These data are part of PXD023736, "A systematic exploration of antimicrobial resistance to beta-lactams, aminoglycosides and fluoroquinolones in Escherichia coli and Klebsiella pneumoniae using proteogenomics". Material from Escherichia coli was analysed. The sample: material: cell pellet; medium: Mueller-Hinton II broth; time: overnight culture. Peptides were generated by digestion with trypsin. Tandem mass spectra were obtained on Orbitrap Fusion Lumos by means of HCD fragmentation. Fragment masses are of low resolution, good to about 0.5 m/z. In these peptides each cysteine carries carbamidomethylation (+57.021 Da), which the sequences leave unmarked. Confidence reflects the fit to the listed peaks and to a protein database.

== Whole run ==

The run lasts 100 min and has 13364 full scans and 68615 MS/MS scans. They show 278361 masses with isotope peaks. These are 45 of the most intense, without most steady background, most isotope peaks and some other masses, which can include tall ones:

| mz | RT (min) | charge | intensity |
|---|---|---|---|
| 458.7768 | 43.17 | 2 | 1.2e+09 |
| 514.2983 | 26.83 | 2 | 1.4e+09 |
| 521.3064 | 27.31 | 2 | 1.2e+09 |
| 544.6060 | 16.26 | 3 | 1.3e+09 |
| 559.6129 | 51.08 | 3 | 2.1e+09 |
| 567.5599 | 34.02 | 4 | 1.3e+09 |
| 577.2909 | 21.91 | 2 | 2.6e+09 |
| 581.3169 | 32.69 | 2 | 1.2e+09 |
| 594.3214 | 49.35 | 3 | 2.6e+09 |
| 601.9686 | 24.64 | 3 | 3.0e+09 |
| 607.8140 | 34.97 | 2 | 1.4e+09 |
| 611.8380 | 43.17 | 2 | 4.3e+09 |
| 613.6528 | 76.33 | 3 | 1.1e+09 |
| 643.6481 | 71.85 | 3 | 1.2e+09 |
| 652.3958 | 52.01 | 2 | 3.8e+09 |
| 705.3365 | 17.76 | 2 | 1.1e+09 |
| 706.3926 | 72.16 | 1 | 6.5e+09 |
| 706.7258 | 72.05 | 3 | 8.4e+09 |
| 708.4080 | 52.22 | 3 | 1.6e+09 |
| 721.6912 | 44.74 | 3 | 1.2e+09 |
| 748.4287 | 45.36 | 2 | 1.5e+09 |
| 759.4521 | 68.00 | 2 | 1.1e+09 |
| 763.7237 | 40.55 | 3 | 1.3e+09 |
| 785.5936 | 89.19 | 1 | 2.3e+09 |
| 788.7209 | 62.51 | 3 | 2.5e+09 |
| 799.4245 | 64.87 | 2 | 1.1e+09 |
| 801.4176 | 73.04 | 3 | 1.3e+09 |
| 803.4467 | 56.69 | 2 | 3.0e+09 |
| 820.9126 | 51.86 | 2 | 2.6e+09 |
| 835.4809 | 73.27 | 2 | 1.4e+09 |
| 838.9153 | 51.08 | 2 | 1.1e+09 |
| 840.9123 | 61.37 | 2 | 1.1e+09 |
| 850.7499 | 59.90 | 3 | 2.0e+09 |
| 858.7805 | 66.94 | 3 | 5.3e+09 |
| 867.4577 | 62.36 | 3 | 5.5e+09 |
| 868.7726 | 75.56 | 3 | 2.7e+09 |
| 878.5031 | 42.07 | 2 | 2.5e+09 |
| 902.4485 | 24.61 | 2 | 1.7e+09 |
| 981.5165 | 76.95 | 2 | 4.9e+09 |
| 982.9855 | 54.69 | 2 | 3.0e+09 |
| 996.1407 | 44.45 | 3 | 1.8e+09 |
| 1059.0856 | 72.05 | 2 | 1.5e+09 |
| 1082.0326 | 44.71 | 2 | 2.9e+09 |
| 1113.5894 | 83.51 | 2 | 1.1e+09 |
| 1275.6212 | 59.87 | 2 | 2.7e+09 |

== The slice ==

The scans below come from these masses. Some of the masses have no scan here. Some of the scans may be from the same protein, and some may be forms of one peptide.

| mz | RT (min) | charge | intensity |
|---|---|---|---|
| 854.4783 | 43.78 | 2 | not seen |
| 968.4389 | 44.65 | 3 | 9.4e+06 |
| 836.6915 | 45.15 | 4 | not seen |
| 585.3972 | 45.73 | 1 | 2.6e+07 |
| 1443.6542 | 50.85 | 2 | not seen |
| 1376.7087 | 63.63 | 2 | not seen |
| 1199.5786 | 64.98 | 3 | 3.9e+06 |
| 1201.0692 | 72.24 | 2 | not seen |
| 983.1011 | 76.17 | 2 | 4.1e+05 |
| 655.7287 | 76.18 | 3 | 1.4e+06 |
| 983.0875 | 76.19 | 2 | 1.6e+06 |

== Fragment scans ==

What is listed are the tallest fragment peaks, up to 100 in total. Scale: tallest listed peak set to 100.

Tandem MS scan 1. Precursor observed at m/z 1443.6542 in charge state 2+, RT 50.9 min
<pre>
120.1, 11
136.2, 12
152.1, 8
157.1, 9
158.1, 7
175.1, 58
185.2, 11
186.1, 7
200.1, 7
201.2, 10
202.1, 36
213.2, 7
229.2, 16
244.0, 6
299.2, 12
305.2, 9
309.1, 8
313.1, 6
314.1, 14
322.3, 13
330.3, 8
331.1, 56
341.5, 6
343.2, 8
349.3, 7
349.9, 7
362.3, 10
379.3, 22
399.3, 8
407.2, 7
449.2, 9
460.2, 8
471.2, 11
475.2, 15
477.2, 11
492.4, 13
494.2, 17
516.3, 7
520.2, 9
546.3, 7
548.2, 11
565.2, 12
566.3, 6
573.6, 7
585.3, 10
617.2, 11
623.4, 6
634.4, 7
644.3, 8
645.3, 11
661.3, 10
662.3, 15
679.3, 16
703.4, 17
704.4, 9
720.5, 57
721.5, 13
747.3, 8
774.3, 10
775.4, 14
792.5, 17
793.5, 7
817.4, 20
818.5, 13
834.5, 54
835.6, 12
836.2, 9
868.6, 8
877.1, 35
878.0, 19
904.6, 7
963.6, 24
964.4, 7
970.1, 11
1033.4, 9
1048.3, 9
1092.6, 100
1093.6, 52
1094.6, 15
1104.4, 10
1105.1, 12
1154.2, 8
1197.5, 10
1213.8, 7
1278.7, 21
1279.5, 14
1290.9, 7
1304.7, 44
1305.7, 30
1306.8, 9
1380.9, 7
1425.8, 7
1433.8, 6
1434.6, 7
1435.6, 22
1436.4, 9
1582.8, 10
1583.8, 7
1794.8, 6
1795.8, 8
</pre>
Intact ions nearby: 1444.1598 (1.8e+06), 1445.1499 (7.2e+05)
Explained peaks:
* 175.1 = y1
* 322.3 = y2
* 379.3 = y3
* 492.4 = y4
* 623.4 = y5
* 720.5 = y6
* 834.5 = y7
* 963.6 = y8
* 1092.6 = y9
* 1304.7 = y11
* 1433.8 = y12
* 877.1 = y14 2+
* 970.1 = y16 2+
* 1048.3 = y18 2+
* 1278.7 = y22 2+
* 202.1 = b2
* 331.1 = b3
* 494.2 = b4
* 565.2 = b5
* 679.3 = b6
* 792.5 = b7
* 1290.9 = b12
* 1582.8 = b14
* 1794.8 = b16
* 157.1 = y1-H2O
* 305.2 = y2-NH3
* 362.3 = y3-NH3
* 475.2 = y4-NH3
* 703.4 = y6-NH3
* 817.4 = y7-NH3
* 185.2 = b2-NH3
* 313.1 = b3-H2O
* 314.1 = b3-NH3
* 477.2 = b4-NH3
* 548.2 = b5-NH3
* 661.3 = b6-H2O
* 662.3 = b6-NH3
* 775.4 = b7-NH3
* 1425.8 = a13
* 120.1 = immonium F
* 136.2 = immonium Y
* 566.3 = b5 13C
* 704.4 = y6-NH3 13C
* 721.5 = y6 13C
* 793.5 = b7 13C
* 818.5 = y7-NH3 13C
* 835.6 = y7 13C
* 964.4 = y8 13C
* 1093.6 = y9 13C
* 1305.7 = y11 13C
* 1583.8 = b14 13C
* 1795.8 = b16 13C
Proposed sequence: SNEYANLVGGERYEPDEENPMLGFR [high]
Source protein: Phosphoenolpyruvate synthase (ppsA, P23538)

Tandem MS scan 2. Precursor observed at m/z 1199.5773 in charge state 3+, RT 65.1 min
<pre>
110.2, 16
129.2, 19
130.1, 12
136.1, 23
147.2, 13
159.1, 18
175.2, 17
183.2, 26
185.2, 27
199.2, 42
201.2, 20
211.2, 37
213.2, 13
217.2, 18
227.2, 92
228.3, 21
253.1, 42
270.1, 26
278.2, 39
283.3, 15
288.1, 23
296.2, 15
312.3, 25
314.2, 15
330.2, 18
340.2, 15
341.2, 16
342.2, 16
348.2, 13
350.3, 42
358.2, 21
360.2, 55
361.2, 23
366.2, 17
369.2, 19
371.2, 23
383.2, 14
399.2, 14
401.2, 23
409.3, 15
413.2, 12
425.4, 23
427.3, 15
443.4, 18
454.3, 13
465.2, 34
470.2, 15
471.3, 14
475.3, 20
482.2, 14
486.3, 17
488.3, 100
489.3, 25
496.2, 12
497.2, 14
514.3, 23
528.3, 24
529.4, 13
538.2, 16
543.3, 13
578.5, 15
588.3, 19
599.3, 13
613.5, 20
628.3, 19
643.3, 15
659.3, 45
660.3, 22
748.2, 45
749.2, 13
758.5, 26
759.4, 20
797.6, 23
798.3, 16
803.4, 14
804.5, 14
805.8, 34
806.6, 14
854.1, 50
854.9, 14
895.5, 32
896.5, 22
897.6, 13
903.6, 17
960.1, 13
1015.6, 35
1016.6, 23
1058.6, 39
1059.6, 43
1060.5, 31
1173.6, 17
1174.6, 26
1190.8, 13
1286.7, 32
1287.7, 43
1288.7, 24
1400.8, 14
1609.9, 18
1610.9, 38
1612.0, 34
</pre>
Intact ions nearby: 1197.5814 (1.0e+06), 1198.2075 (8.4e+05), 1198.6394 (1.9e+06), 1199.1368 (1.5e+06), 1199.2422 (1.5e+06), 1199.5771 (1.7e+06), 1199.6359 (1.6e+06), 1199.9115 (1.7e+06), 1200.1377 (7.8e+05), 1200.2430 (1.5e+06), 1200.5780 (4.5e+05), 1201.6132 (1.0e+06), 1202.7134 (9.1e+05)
Explained peaks:
* 147.2 = y1
* 278.2 = y2
* 488.3 = y4
* 803.4 = y6
* 1015.6 = y8
* 213.2 = b2
* 350.3 = b3
* 465.2 = b4
* 578.5 = b5
* 854.1 = b15 2+
* 903.6 = b16 2+
* 960.1 = b17 2+
* 129.2 = y1-H2O
* 599.3 = y5-H2O
* 185.2 = a2
* 110.2 = immonium H
* 159.1 = immonium W
* 489.3 = y4 13C
* 1016.6 = y8 13C
Proposed sequence: VIHDISEMNRIEPGDVLVTDMTDPDWEPIMK via the M+1 peak [fairly high]
Source protein: Phosphoenolpyruvate synthase (ppsA, P23538)

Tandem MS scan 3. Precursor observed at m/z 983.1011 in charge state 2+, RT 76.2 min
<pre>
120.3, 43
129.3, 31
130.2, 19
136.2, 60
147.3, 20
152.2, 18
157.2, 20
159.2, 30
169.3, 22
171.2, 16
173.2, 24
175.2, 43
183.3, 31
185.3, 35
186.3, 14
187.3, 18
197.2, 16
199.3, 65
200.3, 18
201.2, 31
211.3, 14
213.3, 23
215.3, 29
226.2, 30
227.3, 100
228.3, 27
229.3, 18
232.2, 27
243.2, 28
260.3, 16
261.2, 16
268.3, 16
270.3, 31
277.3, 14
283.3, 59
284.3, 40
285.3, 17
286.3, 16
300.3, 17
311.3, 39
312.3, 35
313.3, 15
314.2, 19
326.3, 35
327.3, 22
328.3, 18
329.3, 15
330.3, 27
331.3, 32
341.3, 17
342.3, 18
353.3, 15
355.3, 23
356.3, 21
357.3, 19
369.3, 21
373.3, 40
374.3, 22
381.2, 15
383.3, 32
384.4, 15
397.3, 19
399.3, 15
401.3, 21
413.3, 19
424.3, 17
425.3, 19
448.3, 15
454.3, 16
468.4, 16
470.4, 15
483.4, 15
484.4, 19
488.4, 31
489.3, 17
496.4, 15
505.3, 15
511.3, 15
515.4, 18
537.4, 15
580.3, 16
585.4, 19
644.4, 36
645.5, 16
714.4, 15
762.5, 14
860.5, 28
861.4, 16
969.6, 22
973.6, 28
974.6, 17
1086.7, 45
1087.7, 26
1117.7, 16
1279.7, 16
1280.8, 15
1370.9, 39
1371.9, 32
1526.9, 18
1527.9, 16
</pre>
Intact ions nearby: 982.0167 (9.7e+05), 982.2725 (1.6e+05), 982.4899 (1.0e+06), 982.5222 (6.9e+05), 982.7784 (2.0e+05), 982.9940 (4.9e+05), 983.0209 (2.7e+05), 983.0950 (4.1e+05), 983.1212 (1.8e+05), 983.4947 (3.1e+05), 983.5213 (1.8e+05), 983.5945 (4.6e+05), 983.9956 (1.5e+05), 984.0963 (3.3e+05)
Explained peaks:
* 175.2 = y1
* 331.3 = y3
* 515.4 = y5
* 644.4 = y6
* 860.5 = y8
* 973.6 = y9
* 1086.7 = y10
* 1370.9 = y13
* 1526.9 = y15
* 227.3 = b2
* 326.3 = b3
* 496.4 = b5
* 157.2 = y1-H2O
* 314.2 = y3-NH3
* 199.3 = a2
* 468.4 = a5
* 645.5 = y6 13C
* 861.4 = y8 13C
* 974.6 = y9 13C
* 1087.7 = y10 13C
* 1371.9 = y13 13C
* 1527.9 = y15 13C
Proposed sequence: ILVLGVGNILLTDEAIGVR [fairly high]
Source protein: Hydrogenase 2 maturation protease (hybD, P37182)

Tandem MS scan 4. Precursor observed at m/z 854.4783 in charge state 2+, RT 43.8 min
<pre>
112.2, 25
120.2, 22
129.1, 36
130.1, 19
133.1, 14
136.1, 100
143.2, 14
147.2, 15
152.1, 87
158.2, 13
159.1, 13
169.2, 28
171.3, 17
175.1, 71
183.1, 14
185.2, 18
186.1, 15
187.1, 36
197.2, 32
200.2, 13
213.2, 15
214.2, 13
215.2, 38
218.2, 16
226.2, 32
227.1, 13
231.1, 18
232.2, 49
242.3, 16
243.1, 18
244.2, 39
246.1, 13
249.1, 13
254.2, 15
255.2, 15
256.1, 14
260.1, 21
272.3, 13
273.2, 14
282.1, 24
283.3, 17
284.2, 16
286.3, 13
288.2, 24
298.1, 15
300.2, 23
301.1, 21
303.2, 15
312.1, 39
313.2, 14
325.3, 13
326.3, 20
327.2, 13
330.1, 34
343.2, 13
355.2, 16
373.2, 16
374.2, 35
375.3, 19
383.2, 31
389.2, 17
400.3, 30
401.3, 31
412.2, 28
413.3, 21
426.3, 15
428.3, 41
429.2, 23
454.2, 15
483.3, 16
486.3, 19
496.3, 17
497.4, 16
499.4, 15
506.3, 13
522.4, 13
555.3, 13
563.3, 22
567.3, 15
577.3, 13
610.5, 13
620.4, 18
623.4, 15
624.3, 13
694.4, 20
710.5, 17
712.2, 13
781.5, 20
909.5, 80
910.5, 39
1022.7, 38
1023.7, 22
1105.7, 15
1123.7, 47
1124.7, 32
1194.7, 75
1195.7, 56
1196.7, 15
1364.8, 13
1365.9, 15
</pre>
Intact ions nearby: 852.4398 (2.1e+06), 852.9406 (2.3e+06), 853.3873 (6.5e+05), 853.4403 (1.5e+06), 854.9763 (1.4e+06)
Explained peaks:
* 175.1 = y1
* 303.2 = y2
* 400.3 = y3
* 563.3 = y4
* 710.5 = y5
* 781.5 = y6
* 909.5 = y8
* 1022.7 = y9
* 1123.7 = y10
* 1194.7 = y11
* 1364.8 = y13
* 215.2 = b2
* 401.3 = b4
* 286.3 = y2-NH3
* 1105.7 = y10-H2O
* 197.2 = b2-H2O
* 326.3 = b3-H2O
* 383.2 = b4-H2O
* 496.3 = b5-H2O
* 567.3 = b6-H2O
* 187.1 = a2
* 373.2 = a4
* 486.3 = a5
* 120.2 = immonium F
* 136.1 = immonium Y
* 910.5 = y8 13C
* 1023.7 = y9 13C
* 1124.7 = y10 13C
* 1195.7 = y11 13C
Proposed sequence: LTEGIATLGAAFYPKR [high]
Source protein: Phosphoenolpyruvate synthase (ppsA, P23538)

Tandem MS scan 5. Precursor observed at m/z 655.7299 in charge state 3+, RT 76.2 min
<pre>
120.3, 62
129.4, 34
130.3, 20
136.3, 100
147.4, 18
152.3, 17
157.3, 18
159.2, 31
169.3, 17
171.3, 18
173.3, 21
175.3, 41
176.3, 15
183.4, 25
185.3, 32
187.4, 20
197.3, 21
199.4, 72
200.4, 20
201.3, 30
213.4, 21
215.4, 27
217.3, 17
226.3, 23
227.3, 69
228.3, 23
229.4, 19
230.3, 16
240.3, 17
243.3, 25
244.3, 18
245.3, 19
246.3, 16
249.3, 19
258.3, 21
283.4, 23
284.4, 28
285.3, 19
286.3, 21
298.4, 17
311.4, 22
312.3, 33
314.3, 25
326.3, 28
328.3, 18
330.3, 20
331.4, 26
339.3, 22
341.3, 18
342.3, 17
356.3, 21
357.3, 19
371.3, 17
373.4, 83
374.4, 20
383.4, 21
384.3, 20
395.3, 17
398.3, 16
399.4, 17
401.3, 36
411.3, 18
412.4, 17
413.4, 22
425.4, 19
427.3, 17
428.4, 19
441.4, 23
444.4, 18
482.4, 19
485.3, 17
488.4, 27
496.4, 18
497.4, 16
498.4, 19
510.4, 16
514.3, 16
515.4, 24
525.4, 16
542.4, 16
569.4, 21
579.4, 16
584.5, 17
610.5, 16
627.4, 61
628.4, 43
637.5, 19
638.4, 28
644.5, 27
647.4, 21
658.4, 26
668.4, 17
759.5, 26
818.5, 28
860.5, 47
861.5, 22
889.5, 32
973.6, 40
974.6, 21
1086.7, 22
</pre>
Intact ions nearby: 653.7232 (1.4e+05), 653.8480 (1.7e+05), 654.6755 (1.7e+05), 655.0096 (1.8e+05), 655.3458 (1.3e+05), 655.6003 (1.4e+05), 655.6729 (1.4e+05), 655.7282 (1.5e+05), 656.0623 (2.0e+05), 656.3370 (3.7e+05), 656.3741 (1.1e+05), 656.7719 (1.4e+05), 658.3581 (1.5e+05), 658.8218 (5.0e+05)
The same neutral mass as scan 3, at another charge and at about the same time. Shared peaks include scan 3's b5, y1, y3, y5, y6, y8, y9 and y10.
Explained peaks:
* 175.3 = y1
* 331.4 = y3
* 444.4 = y4
* 515.4 = y5
* 644.5 = y6
* 759.5 = y7
* 860.5 = y8
* 973.6 = y9
* 1086.7 = y10
* 227.3 = b2
* 326.3 = b3
* 496.4 = b5
* 427.3 = y4-NH3
* 498.4 = y5-NH3
* 627.4 = y6-NH3
* 199.4 = a2
* 298.4 = a3
* 861.5 = y8 13C
* 974.6 = y9 13C
Proposed sequence: ILVLGVGNILLTDEAIGVR [high]
Source protein: Hydrogenase 2 maturation protease (hybD, P37182)

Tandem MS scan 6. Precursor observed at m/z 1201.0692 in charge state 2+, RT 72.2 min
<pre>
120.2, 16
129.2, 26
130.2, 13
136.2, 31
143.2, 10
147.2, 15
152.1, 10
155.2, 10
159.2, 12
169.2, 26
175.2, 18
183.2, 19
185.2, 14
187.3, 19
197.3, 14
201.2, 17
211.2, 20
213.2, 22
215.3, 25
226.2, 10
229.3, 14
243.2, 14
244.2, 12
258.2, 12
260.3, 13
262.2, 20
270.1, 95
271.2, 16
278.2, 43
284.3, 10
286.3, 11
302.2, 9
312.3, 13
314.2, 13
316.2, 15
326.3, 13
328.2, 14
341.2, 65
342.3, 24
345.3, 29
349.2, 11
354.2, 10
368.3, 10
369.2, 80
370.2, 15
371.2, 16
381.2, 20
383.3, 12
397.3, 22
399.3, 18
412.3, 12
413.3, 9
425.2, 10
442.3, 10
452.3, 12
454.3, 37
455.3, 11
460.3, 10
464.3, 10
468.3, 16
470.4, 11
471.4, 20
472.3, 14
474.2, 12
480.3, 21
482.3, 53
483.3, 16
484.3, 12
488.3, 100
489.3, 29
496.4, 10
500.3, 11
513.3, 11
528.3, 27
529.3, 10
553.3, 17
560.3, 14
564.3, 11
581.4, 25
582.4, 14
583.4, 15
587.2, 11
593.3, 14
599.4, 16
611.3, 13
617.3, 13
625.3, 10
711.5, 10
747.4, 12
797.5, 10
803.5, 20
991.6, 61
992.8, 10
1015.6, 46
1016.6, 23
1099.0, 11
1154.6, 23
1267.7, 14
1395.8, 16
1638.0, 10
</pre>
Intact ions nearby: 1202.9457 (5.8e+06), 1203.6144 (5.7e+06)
Explained peaks:
* 147.2 = y1
* 278.2 = y2
* 488.3 = y4
* 617.3 = y5
* 803.5 = y6
* 1015.6 = y8
* 243.2 = b2
* 397.3 = b4
* 611.3 = b6
* 129.2 = y1-H2O
* 260.3 = y2-H2O
* 470.4 = y4-H2O
* 471.4 = y4-NH3
* 599.4 = y5-H2O
* 593.3 = b6-H2O
* 215.3 = a2
* 312.3 = a3
* 369.2 = a4
* 583.4 = a6
* 159.2 = immonium W
* 489.3 = y4 13C
* 1016.6 = y8 13C
Proposed sequence: IEPGDVLVTDMTDPDWEPIMK [fairly high]
Source protein: Phosphoenolpyruvate synthase (ppsA, P23538)

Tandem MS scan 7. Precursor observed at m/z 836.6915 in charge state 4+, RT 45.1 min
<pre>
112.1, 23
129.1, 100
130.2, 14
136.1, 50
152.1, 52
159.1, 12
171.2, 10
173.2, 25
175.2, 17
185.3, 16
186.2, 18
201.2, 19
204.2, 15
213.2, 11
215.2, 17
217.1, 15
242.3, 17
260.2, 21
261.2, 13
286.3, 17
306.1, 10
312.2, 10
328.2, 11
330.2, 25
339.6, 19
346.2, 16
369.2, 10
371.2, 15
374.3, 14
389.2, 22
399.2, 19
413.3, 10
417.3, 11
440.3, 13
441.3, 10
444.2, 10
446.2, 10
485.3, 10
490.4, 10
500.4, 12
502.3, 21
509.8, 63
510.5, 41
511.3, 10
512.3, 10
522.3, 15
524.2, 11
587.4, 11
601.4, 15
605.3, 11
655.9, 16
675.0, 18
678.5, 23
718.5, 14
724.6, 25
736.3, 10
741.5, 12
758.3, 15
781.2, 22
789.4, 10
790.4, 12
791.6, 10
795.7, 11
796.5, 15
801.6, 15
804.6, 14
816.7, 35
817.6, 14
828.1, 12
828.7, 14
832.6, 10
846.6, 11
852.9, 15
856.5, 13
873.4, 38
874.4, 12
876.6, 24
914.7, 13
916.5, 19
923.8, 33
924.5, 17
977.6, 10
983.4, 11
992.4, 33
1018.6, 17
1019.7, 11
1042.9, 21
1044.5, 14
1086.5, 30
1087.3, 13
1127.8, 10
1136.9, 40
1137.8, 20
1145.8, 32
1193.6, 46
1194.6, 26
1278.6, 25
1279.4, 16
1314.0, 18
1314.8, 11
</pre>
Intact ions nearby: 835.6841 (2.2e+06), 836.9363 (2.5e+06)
Explained peaks:
* 175.2 = y1
* 522.3 = y4
* 678.5 = y5
* 1018.6 = y8
* 509.8 = y8 2+
* 781.2 = y14 2+
* 816.7 = y15 2+
* 873.4 = y16 2+
* 923.8 = y17 2+
* 992.4 = y18 2+
* 1042.9 = y19 2+
* 1086.5 = y20 2+
* 1136.9 = y21 2+
* 1193.6 = y22 2+
* 1278.6 = y24 2+
* 1314.0 = y25 2+
* 260.2 = b2
* 389.2 = b3
* 490.4 = b4
* 605.3 = b5
* 718.5 = b6
* 789.4 = b7
* 846.6 = b8
* 242.3 = b2-H2O
* 371.2 = b3-H2O
* 587.4 = b11 2+ or b5-H2O
* 724.6 = y13 2+ or y20 3+
* 832.6 = p-H2O 4+
* 136.1 = immonium Y
* 1019.7 = y8 13C
Proposed sequence: MKETDIAGILTSTHTIALVGASDKPDRPSYR [high]
Source protein: Uncharacterized protein YccU (yccU, P75874)

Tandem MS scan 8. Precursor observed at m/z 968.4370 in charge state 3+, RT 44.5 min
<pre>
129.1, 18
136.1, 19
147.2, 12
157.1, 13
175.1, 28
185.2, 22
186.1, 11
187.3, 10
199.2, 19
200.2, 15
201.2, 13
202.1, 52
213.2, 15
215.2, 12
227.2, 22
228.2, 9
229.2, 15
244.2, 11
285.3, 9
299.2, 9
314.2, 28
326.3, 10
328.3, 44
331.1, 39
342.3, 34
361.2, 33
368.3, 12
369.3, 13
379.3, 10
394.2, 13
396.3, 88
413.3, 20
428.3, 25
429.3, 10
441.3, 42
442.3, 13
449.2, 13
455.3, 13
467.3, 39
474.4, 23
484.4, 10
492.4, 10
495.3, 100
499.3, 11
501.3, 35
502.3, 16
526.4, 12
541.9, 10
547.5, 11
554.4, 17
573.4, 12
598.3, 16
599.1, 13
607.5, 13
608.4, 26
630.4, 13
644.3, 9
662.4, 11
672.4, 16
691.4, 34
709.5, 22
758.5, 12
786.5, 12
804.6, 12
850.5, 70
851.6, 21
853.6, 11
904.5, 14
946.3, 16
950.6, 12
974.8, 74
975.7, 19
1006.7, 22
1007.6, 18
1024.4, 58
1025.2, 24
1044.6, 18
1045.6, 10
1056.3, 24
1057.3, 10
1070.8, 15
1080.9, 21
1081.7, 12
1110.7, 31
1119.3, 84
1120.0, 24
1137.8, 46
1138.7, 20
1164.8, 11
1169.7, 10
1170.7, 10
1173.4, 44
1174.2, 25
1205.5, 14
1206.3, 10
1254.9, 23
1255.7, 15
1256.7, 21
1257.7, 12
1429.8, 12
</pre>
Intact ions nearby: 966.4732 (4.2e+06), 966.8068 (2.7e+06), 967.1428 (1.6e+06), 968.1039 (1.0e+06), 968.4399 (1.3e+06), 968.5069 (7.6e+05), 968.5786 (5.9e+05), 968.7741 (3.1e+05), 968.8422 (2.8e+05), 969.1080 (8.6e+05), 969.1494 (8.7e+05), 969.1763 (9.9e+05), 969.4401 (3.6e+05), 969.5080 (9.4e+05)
Explained peaks:
* 175.1 = y1
* 379.3 = y3
* 492.4 = y4
* 850.5 = y7
* 1006.7 = y17 2+
* 1056.3 = y18 2+
* 1169.7 = y20 2+
* 202.1 = b2
* 331.1 = b3
* 361.2 = y3-H2O
* 185.2 = b2-NH3
* 314.2 = b3-NH3
* 1205.5 = y21 2+ or y10-H2O
* 136.1 = immonium Y
* 851.6 = y7 13C
Proposed sequence: SNEYANLVGGERYEPDEENPM(ox)LGFR via the M+1 peak [low]
Source protein: Phosphoenolpyruvate synthase (ppsA, P23538), if the peptide is right

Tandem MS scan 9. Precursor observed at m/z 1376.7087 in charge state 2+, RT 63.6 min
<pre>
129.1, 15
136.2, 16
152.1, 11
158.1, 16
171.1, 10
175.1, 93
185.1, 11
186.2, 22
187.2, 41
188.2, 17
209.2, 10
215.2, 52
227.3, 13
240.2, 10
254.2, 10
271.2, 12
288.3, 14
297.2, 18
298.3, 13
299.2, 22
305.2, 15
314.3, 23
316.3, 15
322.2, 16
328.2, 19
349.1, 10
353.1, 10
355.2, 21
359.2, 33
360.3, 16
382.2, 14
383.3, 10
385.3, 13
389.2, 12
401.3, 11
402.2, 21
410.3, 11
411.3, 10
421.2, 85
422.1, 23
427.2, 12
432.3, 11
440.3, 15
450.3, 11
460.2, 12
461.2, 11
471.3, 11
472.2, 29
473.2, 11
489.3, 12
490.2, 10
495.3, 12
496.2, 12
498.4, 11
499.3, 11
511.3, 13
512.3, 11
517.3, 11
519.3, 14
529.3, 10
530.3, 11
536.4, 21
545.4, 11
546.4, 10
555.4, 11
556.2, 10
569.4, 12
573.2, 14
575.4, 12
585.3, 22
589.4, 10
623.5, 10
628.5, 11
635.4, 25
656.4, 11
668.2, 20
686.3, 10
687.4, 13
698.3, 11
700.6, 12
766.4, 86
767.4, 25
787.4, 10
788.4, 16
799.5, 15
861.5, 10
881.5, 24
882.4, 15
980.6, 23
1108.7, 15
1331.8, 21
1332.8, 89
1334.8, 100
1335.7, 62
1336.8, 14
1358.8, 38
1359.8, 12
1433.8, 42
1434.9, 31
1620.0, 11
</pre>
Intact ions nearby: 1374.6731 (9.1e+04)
Explained peaks:
* 175.1 = y1
* 322.2 = y2
* 421.2 = y3
* 536.4 = y4
* 635.4 = y5
* 766.4 = y6
* 881.5 = y7
* 980.6 = y8
* 1108.7 = y9
* 1334.8 = y11
* 1433.8 = y12
* 215.2 = b2
* 328.2 = b3
* 385.3 = b4
* 698.3 = b7
* 861.5 = b8
* 158.1 = y1-NH3
* 305.2 = y2-NH3
* 519.3 = y4-NH3
* 495.3 = b5-H2O
* 623.5 = b6-H2O
* 187.2 = a2
* 136.2 = immonium Y
* 422.1 = y3 13C
* 767.4 = y6 13C
* 882.4 = y7 13C
* 1335.7 = y11 13C
* 1434.9 = y12 13C
Proposed sequence: TLLGQQGYGTLADVPEKVDMVDVFR via the M+1 peak [fairly high]

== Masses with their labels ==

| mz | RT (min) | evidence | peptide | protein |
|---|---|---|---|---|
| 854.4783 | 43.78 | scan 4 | LTEGIATLGAAFYPKR | ppsA |
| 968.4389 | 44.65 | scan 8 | SNEYANLVGGERYEPDEENPM(ox)LGFR via the M+1 peak (only a guess) | ppsA, if the peptide is right |
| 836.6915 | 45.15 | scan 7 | MKETDIAGILTSTHTIALVGASDKPDRPSYR | yccU |
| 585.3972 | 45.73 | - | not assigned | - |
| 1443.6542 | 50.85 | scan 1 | SNEYANLVGGERYEPDEENPMLGFR | ppsA |
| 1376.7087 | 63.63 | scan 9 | TLLGQQGYGTLADVPEKVDMVDVFR via the M+1 peak | - |
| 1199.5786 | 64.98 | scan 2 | VIHDISEMNRIEPGDVLVTDMTDPDWEPIMK via the M+1 peak | ppsA |
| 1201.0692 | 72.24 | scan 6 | IEPGDVLVTDMTDPDWEPIMK | ppsA |
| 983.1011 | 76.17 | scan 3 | ILVLGVGNILLTDEAIGVR | hybD |
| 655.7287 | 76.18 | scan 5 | ILVLGVGNILLTDEAIGVR | hybD |
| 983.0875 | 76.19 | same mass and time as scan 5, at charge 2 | ILVLGVGNILLTDEAIGVR | hybD |

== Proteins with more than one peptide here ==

- Scans 1, 2, 4 and 6: 4 peptides of Phosphoenolpyruvate synthase (ppsA, P23538). These scans cover residues 376-406, 559-574 and 584-608 of its 792 residues. Scan 8 may belong here too.